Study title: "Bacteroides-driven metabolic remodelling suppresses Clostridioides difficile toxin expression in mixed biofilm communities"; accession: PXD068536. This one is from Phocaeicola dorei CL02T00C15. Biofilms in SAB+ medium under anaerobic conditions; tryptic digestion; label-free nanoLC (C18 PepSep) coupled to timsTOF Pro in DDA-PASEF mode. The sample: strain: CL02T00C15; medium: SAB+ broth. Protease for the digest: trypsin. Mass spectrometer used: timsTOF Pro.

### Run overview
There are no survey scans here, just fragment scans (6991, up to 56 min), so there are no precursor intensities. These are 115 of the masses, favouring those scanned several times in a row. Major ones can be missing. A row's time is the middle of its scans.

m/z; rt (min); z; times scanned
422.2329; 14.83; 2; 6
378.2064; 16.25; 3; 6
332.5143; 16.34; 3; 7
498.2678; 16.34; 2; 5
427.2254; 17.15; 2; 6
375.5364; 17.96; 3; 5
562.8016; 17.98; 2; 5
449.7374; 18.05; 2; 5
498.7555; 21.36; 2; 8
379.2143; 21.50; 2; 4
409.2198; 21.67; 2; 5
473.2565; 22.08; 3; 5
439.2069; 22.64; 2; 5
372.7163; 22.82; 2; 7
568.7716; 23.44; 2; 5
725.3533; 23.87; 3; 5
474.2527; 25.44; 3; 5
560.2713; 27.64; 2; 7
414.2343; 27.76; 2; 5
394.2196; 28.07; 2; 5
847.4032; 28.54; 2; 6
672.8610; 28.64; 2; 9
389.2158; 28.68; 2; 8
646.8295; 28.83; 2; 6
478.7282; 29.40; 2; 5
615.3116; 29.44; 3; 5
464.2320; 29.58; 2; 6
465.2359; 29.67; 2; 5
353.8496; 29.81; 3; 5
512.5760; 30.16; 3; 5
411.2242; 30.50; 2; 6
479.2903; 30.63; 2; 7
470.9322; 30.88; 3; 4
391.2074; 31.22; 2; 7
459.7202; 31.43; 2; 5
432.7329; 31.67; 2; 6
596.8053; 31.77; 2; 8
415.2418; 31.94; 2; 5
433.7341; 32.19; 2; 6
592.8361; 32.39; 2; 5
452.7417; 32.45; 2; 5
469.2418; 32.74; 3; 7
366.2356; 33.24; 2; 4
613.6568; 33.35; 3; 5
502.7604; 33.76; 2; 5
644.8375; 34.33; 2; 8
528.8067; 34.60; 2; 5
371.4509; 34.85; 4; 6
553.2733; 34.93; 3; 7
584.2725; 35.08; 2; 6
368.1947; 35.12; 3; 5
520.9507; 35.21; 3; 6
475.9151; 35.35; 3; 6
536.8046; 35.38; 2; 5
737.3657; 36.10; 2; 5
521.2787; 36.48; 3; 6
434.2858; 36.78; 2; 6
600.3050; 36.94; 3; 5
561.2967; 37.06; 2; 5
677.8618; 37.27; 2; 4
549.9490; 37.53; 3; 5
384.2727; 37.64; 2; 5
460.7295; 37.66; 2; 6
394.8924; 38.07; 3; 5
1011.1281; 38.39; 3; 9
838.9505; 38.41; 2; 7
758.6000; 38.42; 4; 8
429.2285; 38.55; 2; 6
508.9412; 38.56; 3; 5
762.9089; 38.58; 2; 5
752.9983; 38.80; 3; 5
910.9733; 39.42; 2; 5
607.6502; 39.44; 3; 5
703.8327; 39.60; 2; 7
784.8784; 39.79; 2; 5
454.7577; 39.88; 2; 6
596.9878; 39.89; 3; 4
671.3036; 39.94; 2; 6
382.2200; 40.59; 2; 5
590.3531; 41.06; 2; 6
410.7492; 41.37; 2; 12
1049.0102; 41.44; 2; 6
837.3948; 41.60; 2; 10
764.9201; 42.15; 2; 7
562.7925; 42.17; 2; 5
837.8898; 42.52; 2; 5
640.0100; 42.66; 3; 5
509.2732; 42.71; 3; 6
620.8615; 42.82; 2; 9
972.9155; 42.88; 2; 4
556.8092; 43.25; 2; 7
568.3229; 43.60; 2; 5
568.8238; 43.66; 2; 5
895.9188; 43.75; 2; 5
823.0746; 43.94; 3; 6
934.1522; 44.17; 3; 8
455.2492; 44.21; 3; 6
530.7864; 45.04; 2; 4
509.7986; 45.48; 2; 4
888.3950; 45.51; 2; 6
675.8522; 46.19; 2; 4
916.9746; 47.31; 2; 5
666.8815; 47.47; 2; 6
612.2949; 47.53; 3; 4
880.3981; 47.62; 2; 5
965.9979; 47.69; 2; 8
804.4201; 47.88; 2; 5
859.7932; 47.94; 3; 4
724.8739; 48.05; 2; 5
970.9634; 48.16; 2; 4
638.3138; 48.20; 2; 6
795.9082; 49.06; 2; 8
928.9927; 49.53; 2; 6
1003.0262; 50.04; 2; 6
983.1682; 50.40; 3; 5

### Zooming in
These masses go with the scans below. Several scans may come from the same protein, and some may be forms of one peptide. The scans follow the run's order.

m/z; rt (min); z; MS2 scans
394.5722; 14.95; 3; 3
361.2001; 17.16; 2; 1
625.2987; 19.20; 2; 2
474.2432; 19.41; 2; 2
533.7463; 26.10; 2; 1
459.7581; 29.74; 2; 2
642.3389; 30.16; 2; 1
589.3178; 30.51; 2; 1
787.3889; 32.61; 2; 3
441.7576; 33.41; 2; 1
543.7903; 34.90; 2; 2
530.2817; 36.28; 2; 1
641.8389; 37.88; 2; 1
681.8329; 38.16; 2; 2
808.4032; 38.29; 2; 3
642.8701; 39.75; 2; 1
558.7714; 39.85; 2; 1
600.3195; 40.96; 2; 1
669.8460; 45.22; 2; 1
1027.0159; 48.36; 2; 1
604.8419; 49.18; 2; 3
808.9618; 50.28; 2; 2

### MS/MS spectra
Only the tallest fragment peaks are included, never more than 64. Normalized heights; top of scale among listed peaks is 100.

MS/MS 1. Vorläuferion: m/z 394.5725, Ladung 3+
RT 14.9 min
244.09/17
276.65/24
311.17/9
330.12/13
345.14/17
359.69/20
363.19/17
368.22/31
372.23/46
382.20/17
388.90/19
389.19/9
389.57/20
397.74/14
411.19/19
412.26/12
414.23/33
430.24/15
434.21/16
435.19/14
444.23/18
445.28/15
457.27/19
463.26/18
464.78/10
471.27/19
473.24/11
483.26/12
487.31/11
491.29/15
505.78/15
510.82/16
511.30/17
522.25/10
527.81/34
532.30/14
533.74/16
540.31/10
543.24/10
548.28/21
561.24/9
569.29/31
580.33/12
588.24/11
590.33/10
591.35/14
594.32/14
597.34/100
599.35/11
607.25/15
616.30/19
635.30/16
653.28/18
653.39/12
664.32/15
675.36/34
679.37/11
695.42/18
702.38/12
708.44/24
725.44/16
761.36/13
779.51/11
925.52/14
Fragment annotation:
- y3, 372.23
- y5, 597.34
- y6, 725.44
- b4, 457.27
- y4-NH3, 483.26
- precursor-NH3+++, 388.90
- precursor++, 591.35
Proposed peptide: KLNTKPQPQK (90%)

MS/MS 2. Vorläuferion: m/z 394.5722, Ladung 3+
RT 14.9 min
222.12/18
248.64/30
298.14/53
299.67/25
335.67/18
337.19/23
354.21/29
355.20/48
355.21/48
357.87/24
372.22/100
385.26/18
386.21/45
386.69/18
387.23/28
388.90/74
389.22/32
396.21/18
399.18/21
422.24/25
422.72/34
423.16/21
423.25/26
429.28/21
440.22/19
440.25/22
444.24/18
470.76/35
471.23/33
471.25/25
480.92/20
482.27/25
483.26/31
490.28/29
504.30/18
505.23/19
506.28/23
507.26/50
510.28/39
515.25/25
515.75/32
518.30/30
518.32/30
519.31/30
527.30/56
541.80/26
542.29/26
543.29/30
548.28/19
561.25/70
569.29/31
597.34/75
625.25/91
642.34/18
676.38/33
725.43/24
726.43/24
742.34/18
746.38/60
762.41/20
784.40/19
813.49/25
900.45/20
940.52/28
The same precursor as scan 1 and at about the same time. Recurring here: that scan's y3, y5 and y6.
Fragment annotation:
- y3, 372.22
- y5, 597.34
- y6, 725.43
- y8, 940.52
- y8++, 470.76
- y9++, 527.30
- b9++, 518.30
- y3-NH3, 355.20
- y4-H2O, 482.27
- y4-NH3, 483.26
- b4-NH3, 440.25
- precursor-NH3+++, 388.90
Proposed peptide: KLNTKPQPQK (99%)

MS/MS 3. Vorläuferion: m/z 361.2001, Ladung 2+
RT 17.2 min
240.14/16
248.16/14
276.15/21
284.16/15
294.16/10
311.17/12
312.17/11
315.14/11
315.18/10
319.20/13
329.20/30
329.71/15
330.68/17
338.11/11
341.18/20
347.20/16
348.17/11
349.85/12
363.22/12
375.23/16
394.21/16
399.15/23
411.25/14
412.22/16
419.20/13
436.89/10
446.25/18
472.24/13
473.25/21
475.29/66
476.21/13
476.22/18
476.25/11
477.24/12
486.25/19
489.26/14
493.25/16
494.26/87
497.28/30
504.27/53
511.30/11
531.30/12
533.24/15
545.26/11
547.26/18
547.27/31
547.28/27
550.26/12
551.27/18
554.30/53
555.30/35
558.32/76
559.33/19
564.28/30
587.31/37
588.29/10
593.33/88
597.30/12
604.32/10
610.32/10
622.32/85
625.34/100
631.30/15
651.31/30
Fragment annotation:
- y2, 248.16
- y3, 319.20
- y5, 475.29
- y6, 622.32
- y6-CH4SO, 558.32
- y6-H2O, 604.32
- precursor-CH4SO++, 329.20
Proposed peptide: VM[+15.9949]GVATK (90%)

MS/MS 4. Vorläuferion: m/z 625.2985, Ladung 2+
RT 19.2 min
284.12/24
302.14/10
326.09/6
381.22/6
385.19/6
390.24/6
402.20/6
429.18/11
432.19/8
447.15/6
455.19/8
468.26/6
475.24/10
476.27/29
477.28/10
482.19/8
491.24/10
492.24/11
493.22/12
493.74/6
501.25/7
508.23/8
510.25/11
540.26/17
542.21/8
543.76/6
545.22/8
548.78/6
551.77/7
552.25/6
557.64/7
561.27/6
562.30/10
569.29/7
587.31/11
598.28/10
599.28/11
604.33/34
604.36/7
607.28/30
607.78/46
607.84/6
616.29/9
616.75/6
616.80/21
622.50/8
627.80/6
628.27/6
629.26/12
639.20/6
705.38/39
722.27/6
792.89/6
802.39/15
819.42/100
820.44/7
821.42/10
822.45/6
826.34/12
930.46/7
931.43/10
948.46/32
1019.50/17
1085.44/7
Fragment annotation:
- y4, 476.27
- y5, 604.33
- y6, 705.38
- y7, 819.42
- y8, 948.46
- y9, 1019.50
- y9++, 510.25
- b3, 302.14
- b5, 545.22
- y5-NH3, 587.31
- y7-NH3, 802.39
- y8-H2O, 930.46
- y8-NH3, 931.43
- y9-H2O++, 501.25
- y10-H2O++, 551.77
- b3-H2O, 284.12
- precursor-H2O++, 616.29
Proposed peptide: ETAENTQSEIK (99%)

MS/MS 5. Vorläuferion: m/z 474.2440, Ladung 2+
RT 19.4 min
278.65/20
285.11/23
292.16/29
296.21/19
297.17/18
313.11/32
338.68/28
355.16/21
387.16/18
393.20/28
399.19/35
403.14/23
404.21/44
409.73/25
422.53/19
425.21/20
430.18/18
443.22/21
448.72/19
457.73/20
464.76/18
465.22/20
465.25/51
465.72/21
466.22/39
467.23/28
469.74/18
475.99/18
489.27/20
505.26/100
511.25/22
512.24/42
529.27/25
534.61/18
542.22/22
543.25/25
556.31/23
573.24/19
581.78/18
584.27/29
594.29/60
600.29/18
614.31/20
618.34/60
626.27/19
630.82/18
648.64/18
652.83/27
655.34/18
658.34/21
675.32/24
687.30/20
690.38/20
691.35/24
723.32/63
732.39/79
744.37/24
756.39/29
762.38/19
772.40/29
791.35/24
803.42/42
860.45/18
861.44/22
Fragment annotation:
- y4, 404.21
- y5, 505.26
- y6, 618.34
- y7, 732.39
- y8, 803.42
- y9, 860.45
- b5, 443.22
- b4-NH3, 313.11
- b5-H2O, 425.21
- b7-NH3, 584.27
Proposed peptide: SGANLTGEAK (99%)

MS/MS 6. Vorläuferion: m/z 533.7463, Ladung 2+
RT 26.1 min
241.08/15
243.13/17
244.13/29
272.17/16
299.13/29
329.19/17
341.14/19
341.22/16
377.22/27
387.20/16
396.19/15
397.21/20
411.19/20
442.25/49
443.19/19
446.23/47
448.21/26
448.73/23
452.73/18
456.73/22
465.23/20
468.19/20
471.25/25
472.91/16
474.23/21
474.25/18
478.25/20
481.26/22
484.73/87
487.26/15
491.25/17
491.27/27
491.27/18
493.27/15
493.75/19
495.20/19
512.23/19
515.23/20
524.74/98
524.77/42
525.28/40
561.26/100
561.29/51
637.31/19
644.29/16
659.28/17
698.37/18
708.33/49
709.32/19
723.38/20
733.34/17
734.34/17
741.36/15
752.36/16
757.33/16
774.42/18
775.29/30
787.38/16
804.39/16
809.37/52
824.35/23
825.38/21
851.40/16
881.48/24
Fragment annotation:
- y4, 446.23
- y5, 561.26
- y6, 708.33
- y7, 809.37
- y7-H2O++, 396.19
- b2-NH3, 241.08
- b3-H2O, 341.14
- b7-H2O, 775.29
- precursor-H2O++, 524.74
Proposed peptide: QETFDGDVR (99%)

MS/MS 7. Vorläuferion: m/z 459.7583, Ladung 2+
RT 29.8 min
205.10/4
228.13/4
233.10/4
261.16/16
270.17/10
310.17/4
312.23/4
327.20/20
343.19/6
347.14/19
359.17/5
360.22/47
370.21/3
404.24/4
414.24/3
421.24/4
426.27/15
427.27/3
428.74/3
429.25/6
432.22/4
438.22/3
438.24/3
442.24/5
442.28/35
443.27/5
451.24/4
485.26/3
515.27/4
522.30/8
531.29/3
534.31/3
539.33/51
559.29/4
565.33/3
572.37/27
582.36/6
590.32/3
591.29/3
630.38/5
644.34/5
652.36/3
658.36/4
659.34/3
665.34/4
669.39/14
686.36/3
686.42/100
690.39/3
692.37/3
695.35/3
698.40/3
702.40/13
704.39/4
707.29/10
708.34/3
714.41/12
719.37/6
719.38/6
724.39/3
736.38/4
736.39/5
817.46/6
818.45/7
Fragment annotation:
- y2, 261.16
- y3, 360.22
- y5, 572.37
- y6, 686.42
- y7, 817.46
- b3, 347.14
- b5, 559.29
- b6, 658.36
- y3-NH3, 343.19
- y6-NH3, 669.39
- a2, 205.10
- a5, 531.29
- precursor-NH3++, 451.24
- internal NI, 228.13
- internal NIV, 327.20
- internal MNI, 359.17
- internal NIVV, 426.27
Proposed peptide: TMNIVVNK (98%)

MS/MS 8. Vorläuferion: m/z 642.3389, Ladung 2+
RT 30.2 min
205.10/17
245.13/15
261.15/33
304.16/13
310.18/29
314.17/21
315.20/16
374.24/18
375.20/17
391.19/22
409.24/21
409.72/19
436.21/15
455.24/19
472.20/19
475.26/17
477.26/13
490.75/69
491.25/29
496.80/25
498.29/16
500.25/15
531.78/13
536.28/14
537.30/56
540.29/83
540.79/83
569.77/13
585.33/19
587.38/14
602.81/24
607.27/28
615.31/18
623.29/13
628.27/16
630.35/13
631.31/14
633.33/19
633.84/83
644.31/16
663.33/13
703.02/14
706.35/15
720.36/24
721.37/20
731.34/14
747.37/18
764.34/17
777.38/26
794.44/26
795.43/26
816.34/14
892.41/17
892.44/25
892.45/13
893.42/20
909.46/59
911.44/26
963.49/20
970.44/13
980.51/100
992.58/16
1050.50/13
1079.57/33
Fragment annotation:
- y2, 261.15
- y3, 374.24
- y4, 537.30
- y6, 794.44
- y7, 909.46
- y7++, 455.24
- y8, 980.51
- y8++, 490.75
- y9, 1079.57
- y9++, 540.29
- b2, 205.10
- b3, 304.16
- b4, 375.20
- b7, 747.37
- y7-NH3, 892.44
- y8-NH3, 963.49
- y9-NH3++, 531.78
- b8-H2O, 892.41
- b8-NH3, 893.42
- precursor-H2O++, 633.33
- y6 isotope, 795.43
Proposed peptide: GFVADKEYLNK (99%)

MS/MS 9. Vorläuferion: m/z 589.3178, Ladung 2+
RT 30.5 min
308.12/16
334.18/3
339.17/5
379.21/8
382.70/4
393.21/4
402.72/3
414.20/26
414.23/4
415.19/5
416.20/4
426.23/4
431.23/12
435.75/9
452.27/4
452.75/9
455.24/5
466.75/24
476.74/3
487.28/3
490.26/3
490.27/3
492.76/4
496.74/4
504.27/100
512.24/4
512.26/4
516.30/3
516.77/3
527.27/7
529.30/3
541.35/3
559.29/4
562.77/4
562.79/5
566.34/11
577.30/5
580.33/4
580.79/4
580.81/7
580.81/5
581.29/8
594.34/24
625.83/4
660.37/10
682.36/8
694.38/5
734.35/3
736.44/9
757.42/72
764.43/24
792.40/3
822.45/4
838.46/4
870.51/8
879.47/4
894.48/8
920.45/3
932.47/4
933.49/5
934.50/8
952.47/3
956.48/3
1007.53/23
Fragment annotation:
- y5, 660.37
- y6, 757.42
- y6++, 379.21
- y7, 870.51
- y7++, 435.75
- b3, 308.12
- precursor-NH3++, 580.81
Proposed peptide: SGYLPEDIKR (90%)

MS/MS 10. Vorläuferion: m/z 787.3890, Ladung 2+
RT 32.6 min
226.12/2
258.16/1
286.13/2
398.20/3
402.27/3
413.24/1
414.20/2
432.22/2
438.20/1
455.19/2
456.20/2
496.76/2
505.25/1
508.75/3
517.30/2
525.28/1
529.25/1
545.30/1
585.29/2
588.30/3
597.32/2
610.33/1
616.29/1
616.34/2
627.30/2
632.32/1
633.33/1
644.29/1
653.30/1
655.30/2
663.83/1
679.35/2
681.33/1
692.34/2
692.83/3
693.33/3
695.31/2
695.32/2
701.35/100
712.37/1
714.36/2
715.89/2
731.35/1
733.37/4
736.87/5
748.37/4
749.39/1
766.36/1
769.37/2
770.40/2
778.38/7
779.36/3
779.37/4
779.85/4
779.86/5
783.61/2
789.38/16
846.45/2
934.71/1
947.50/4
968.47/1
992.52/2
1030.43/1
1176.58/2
Fragment annotation:
- y4, 402.27
- y5, 517.30
- y6, 632.32
- y7, 733.37
- y8, 846.45
- y9, 947.50
- y11, 1176.58
- y14++, 701.35
- y15++, 736.87
- b5, 398.20
- y14-H2O++, 692.34
- y14-NH3++, 692.83
- precursor-H2O++, 778.38
- internal APG, 226.12
- internal PGAND, 455.19
- y14-NH3++ isotope, 693.33
Proposed peptide: TAPGANDTLTDDAALK (99%)

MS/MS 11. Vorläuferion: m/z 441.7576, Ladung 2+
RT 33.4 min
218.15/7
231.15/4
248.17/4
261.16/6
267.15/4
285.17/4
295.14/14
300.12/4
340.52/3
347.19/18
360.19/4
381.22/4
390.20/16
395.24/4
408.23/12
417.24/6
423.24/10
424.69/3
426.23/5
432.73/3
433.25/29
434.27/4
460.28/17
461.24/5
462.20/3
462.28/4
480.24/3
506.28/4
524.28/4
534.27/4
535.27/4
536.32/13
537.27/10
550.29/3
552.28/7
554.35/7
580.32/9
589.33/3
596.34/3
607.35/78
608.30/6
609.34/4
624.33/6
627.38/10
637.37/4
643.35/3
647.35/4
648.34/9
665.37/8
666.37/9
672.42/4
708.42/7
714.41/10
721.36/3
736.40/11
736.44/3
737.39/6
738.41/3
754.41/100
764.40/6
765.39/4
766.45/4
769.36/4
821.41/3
Fragment annotation:
- y2, 218.15
- y3, 347.19
- y4, 460.28
- y5, 607.35
- y6, 754.41
- b3, 423.24
- b4, 536.32
- b5, 665.37
- b6, 736.40
- y5-H2O, 589.33
- y6-NH3, 737.39
- b5-H2O, 647.35
- b5-NH3, 648.34
- b6-NH3++, 360.19
- a2, 248.17
- a3, 395.24
- a5, 637.37
- precursor-NH3++, 433.25
- internal FL, 261.16
- internal FF, 295.14
- internal FLE, 390.20
- internal FLEA, 461.24
- internal FFLE, 537.27
Proposed peptide: KFFLEAK (99%)

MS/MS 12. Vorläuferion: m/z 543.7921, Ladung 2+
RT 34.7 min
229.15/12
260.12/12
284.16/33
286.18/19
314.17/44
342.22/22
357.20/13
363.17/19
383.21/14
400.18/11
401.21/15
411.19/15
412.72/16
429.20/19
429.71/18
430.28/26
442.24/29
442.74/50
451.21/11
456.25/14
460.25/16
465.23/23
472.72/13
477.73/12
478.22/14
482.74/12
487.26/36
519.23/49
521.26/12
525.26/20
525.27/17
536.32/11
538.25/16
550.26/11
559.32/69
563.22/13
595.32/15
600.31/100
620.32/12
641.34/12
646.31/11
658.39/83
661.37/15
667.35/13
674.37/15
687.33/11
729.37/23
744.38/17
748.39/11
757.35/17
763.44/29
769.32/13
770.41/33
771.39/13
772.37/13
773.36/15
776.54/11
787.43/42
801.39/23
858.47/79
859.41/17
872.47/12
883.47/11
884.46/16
Fragment annotation:
- y4, 430.28
- y5, 559.32
- y6, 658.39
- y7, 787.43
- y8, 858.47
- b4, 429.20
- b4-H2O, 411.19
- a4, 401.21
- internal EAL, 314.17
Proposed peptide: EVAEVEALAR (99%)

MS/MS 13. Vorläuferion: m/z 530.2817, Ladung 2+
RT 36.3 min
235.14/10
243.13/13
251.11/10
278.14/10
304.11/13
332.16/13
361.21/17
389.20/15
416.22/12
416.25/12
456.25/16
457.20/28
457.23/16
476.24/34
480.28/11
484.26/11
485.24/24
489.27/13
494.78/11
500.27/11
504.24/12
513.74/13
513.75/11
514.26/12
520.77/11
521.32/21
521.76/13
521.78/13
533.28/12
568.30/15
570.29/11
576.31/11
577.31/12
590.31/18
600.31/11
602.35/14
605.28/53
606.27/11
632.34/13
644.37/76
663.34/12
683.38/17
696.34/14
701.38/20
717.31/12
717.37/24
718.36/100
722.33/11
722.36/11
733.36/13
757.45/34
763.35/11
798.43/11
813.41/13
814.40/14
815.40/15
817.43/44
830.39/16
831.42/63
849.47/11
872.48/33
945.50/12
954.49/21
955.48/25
Fragment annotation:
- y3, 361.21
- y4, 476.24
- y5, 605.28
- y6, 718.36
- y7, 817.43
- b2, 243.13
- b7, 798.43
- internal VIED, 457.23
Proposed peptide: ELVIEDVDK (99%)

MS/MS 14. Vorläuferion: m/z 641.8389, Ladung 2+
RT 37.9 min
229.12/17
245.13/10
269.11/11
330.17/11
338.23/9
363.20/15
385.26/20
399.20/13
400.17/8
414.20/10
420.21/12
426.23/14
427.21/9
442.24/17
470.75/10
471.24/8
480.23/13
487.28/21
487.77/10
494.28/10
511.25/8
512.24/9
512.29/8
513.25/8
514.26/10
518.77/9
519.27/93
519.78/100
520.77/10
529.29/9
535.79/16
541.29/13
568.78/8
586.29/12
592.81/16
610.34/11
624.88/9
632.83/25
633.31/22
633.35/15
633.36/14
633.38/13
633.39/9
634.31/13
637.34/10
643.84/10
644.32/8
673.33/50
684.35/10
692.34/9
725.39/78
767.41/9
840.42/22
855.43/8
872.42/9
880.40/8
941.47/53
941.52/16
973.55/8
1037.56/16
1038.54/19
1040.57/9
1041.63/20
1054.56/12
Fragment annotation:
- y3, 385.26
- y6, 725.39
- y6++, 363.20
- y7, 840.42
- y8, 941.47
- y8++, 471.24
- y9, 1054.56
- b2, 229.12
- y5-H2O, 610.34
- y9-H2O++, 518.77
- y9-NH3++, 519.27
- b8-H2O, 880.40
- precursor-H2O++, 632.83
- precursor-NH3++, 633.31
- internal LTD, 330.17
- y9-NH3++ isotope, 519.78
Proposed peptide: DILTDPNEPIR (99%)

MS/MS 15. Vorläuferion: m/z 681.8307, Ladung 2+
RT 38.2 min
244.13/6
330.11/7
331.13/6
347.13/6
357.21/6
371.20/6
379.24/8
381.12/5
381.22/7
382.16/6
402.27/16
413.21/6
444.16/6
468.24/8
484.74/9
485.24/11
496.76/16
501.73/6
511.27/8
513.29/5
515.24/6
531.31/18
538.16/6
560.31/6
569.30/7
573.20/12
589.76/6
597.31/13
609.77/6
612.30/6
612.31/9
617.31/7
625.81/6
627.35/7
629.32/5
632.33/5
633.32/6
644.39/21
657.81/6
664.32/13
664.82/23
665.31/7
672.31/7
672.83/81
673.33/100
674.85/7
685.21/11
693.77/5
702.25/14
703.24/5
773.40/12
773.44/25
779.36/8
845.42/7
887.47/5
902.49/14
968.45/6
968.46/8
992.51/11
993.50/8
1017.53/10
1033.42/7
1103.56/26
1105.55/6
Fragment annotation:
- y4, 402.27
- y5, 531.31
- y6, 644.39
- y7, 773.44
- y8, 902.49
- y10, 1103.56
- b3, 347.13
- b3-NH3, 330.11
- b4-NH3, 444.16
- b5-NH3, 573.20
- b6-NH3, 702.25
- precursor-H2O++, 672.83
- precursor-NH3++, 673.33
Proposed peptide: QMSNEELEAALK (99%)

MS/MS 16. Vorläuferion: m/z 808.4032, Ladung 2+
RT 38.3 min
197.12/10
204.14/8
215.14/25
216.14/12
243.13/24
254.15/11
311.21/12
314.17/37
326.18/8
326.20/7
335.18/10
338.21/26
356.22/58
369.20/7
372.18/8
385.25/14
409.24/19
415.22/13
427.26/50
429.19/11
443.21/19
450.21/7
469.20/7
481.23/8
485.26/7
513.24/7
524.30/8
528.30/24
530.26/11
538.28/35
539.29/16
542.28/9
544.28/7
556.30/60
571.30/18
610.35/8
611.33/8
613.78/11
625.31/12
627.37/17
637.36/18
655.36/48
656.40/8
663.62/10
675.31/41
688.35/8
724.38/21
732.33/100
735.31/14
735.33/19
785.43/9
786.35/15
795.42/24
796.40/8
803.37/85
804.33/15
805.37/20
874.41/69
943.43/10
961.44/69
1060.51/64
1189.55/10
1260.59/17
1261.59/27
Fragment annotation:
- y2, 204.14
- y3, 335.18
- y4, 450.21
- y6, 675.31
- y7, 732.33
- y8, 803.37
- y9, 874.41
- y10, 961.44
- y10++, 481.23
- y11, 1060.51
- y12, 1189.55
- y13, 1260.59
- b2, 243.13
- b3, 356.22
- b4, 427.26
- b5, 556.30
- b6, 655.36
- y8-NH3, 786.35
- y9-NH3++, 429.19
- y10-H2O, 943.43
- b3-H2O, 338.21
- b4-H2O, 409.24
- b5-H2O, 538.28
- b6-H2O, 637.36
- b7-H2O, 724.38
- b8-H2O, 795.42
- a2, 215.14
- a5, 528.30
- a6, 627.37
- internal IAE, 314.17
Proposed peptide: EIIAEVSAAGPQDMGK (99%)

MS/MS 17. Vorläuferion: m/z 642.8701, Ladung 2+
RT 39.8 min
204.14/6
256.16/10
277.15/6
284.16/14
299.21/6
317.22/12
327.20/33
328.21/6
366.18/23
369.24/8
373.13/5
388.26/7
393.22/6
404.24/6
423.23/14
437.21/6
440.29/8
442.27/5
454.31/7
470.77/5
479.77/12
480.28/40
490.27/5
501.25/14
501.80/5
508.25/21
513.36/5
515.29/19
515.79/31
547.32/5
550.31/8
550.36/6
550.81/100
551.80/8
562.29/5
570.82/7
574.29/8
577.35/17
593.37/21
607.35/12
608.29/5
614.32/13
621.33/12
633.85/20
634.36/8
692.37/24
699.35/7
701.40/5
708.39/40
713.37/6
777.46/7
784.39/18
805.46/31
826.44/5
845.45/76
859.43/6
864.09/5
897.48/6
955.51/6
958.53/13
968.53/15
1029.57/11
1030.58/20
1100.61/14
Fragment annotation:
- y3, 317.22
- y4, 480.28
- y5, 593.37
- y6, 708.39
- y7, 845.45
- y7++, 423.23
- y8, 958.53
- y8++, 479.77
- y9, 1029.57
- y9++, 515.29
- y10, 1100.61
- y10++, 550.81
- y11++, 607.35
- b3, 256.16
- b4, 327.20
- b5, 440.29
- b6, 577.35
- b7, 692.37
- b8, 805.46
- b9, 968.53
- y3-H2O, 299.21
- y8-H2O++, 470.77
- a8, 777.46
- precursor-H2O++, 633.85
- precursor-NH3++, 634.36
- internal IHD, 366.18
- internal AAIH, 393.22
- internal AIHD, 437.21
Proposed peptide: AIAAIHDIYLGK (99%)

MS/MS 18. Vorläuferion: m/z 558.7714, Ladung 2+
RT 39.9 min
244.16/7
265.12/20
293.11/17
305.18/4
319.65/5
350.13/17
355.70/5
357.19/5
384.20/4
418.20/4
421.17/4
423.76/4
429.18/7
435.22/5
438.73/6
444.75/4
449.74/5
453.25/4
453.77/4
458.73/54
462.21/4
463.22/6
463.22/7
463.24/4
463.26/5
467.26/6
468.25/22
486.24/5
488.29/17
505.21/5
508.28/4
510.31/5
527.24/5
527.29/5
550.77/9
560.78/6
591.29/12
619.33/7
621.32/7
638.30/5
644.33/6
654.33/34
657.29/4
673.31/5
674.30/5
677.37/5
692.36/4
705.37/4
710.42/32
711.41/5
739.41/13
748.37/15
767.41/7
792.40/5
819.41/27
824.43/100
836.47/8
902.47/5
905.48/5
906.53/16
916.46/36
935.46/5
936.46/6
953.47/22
Fragment annotation:
- y3, 305.18
- y4, 468.25
- y5, 654.33
- y6, 767.41
- y7, 824.43
- y8, 953.47
- b2, 293.11
- b3, 350.13
- b4, 463.22
- y8-H2O, 935.46
- y8-NH3, 936.46
- a2, 265.12
- a4, 435.22
- internal GLW, 357.19
- internal EGLW, 486.24
Proposed peptide: YEGLWYASK (99%)

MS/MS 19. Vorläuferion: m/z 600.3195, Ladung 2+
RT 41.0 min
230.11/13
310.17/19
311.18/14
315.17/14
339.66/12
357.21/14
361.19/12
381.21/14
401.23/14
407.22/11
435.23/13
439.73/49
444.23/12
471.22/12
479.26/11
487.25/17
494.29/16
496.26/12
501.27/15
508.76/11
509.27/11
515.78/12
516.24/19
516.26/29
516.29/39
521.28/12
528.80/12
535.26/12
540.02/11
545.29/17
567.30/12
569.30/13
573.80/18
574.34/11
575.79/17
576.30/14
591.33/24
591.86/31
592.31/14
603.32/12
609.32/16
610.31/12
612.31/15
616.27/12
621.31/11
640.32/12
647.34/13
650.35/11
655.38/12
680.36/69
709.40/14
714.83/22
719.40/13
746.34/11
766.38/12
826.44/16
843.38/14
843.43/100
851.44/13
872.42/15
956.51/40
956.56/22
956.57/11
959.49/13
Fragment annotation:
- y2, 310.17
- y3, 381.21
- y4, 494.29
- y5, 609.32
- y6, 680.36
- y7, 843.43
- y8, 956.51
- b4, 357.21
Proposed peptide: GSVIYADLAYK (99%)

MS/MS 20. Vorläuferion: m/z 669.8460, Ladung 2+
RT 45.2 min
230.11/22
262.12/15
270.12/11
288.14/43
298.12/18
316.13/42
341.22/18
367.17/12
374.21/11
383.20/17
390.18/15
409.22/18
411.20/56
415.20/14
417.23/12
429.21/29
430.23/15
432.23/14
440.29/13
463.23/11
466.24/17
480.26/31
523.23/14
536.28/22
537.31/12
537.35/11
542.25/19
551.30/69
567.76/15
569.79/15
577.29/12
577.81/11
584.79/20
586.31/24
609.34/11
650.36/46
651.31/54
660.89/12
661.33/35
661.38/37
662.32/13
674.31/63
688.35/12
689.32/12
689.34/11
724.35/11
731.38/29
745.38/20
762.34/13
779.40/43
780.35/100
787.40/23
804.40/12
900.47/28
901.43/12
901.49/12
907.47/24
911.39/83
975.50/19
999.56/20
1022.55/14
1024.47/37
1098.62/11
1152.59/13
Fragment annotation:
- y3, 409.22
- y4, 480.26
- y5, 551.30
- y6, 650.36
- y7, 779.40
- y8, 907.47
- y10++, 584.79
- b4, 432.23
- b6, 689.32
- y4-NH3, 463.23
- b4-NH3, 415.20
- precursor-NH3++, 661.33
- internal AAS, 230.11
- internal FNQ, 390.18
Proposed peptide: GIFNQEVAASFR (99%)

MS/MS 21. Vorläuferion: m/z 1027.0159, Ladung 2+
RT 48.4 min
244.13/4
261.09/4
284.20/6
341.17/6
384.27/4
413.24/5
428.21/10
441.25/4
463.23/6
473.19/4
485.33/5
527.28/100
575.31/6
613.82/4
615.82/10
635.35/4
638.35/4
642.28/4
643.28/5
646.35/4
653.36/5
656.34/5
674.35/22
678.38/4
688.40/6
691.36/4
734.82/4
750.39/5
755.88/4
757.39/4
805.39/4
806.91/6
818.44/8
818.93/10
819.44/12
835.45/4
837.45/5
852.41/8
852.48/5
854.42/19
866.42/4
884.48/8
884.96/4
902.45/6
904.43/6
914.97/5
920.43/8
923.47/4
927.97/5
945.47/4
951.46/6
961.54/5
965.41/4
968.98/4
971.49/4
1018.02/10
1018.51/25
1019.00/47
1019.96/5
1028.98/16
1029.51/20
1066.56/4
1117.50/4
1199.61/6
Fragment annotation: no assignments
Proposed peptide: none found

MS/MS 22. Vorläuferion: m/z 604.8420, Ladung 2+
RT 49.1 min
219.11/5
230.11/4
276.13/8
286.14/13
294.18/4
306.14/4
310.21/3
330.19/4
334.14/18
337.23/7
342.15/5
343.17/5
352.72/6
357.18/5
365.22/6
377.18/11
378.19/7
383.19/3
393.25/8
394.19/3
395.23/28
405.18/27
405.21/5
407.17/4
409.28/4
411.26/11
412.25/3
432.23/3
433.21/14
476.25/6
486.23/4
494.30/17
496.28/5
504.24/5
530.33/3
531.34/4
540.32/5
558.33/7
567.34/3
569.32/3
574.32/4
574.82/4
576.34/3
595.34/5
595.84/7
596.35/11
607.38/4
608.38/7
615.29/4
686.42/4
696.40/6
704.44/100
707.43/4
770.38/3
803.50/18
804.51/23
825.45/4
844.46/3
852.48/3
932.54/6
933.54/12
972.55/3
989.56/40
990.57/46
Fragment annotation:
- y2, 294.18
- y3, 395.23
- y4, 494.30
- y5, 607.38
- y6, 704.44
- y6++, 352.72
- y7, 803.50
- y8, 932.54
- y9, 989.56
- b3, 276.13
- b4, 405.18
- b5, 504.24
- y6-H2O, 686.42
- y7-H2O++, 393.25
- b5-H2O, 486.23
- a4, 377.18
- a5, 476.25
- internal GEV, 286.14
- internal VPL, 310.21
- internal GEVP, 383.19
- internal VPLV, 409.28
- internal PLVT, 411.26
- internal FGEV, 433.21
- internal PLVTF, 558.33
- y5 isotope, 608.38
- y7 isotope, 804.51
- y8 isotope, 933.54
- y9 isotope, 990.57
Proposed peptide: AFGEVPLVTFK picked at isotope +1 (90%)

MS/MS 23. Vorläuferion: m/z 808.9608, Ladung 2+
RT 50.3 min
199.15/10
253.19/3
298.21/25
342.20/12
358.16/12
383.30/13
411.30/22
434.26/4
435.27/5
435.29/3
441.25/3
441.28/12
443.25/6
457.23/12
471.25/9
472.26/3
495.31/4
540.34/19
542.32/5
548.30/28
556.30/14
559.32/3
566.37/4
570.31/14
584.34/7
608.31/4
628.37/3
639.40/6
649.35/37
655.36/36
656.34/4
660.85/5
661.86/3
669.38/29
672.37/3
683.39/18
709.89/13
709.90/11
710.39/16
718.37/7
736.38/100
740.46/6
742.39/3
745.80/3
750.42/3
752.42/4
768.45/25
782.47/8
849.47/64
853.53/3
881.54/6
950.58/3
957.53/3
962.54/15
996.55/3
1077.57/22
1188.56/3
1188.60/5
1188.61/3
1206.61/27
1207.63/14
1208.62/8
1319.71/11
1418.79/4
Fragment annotation:
- y4, 434.26
- y6, 548.30
- y7, 649.35
- y8, 736.38
- y9, 849.47
- y10, 962.54
- y11, 1077.57
- y12, 1206.61
- y13, 1319.71
- y14, 1418.79
- y14++, 709.89
- b2, 199.15
- b3, 298.21
- b4, 411.30
- b5, 540.34
- b6, 655.36
- b7, 768.45
- b8, 881.54
- y8-H2O, 718.37
- y12-H2O, 1188.61
- y15-H2O++, 750.42
- a4, 383.30
- internal VIE, 342.20
- internal IED, 358.16
- internal VIED, 457.23
- internal IEDL, 471.25
- y14++ isotope, 710.39
Proposed peptide: VVVIEDLISTGGSSLK (99%)

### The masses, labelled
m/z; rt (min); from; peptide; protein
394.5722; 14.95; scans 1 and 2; KLNTKPQPQK; Aminopeptidase (A0AA37NMY9)
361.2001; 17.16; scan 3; VM[+15.9949]GVATK; GatB/YqeY domain-containing protein (A0AAE4LUK1)
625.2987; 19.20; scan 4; ETAENTQSEIK; ATP synthase subunit E (A0AA37NJ24)
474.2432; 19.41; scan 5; SGANLTGEAK; M3 family metallopeptidase (A0A6L3IZC6)
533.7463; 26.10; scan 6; QETFDGDVR; M3 family metallopeptidase (A0A6L3IZC6)
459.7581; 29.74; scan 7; TMNIVVNK; Aminopeptidase (A0AA37NMY9)
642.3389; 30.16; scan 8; GFVADKEYLNK; ATP synthase subunit E (A0AA37NJ24)
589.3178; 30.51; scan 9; SGYLPEDIKR; RagB/SusD family nutrient uptake outer membrane protein (A0AAX2R0N8)
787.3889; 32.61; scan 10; TAPGANDTLTDDAALK; GatB/YqeY domain-containing protein (A0AAE4LUK1)
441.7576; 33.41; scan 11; KFFLEAK; GatB/YqeY domain-containing protein (A0AAE4LUK1)
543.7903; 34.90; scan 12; EVAEVEALAR; M3 family metallopeptidase (A0A6L3IZC6)
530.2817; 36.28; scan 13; ELVIEDVDK; carB
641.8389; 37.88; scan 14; DILTDPNEPIR; Pseudouridine synthase (A0A5C6KYH2)
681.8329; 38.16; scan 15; QMSNEELEAALK; GatB/YqeY domain-containing protein (A0AAE4LUK1)
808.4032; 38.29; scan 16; EIIAEVSAAGPQDMGK; GatB/YqeY domain-containing protein (A0AAE4LUK1)
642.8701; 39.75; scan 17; AIAAIHDIYLGK; Aminopeptidase (A0AA37NMY9)
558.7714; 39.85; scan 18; YEGLWYASK; Aminopeptidase (A0AA37NMY9)
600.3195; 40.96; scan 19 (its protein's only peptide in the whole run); GSVIYADLAYK; Hemin receptor (A0A5C6L243) (rests on one peptide)
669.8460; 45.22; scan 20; GIFNQEVAASFR; M3 family metallopeptidase (A0A6L3IZC6)
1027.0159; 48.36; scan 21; unlabelled; -
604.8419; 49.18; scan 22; AFGEVPLVTFK picked at isotope +1; RagB/SusD family nutrient uptake outer membrane protein (A0A4R4GBG2)
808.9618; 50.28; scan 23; VVVIEDLISTGGSSLK; pyrE

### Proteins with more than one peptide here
- Scans 1, 2, 7, 17 and 18: 4 peptides of Aminopeptidase (CE91St7_24090, A0AA37NMY9). These scans cover residues 187-198, 321-330, 379-387 and 394-401 of its 415 residues.
- Scans 3, 10, 11, 15 and 16: 5 peptides of GatB/YqeY domain-containing protein (RVH45_10390, A0AAE4LUK1). These scans cover residues 31-53 and 95-129 of its 149 residues.
- Scans 4 and 8: 2 peptides of ATP synthase subunit E (CE91St7_38630, A0AA37NJ24). These scans cover residues 77-87 and 116-126 of its 214 residues.
- Scans 5, 6, 12 and 20: 4 peptides of M3 family metallopeptidase (F2Z07_01250, A0A6L3IZC6). These scans cover residues 147-156, 314-323, 566-574 and 632-643 of its 680 residues.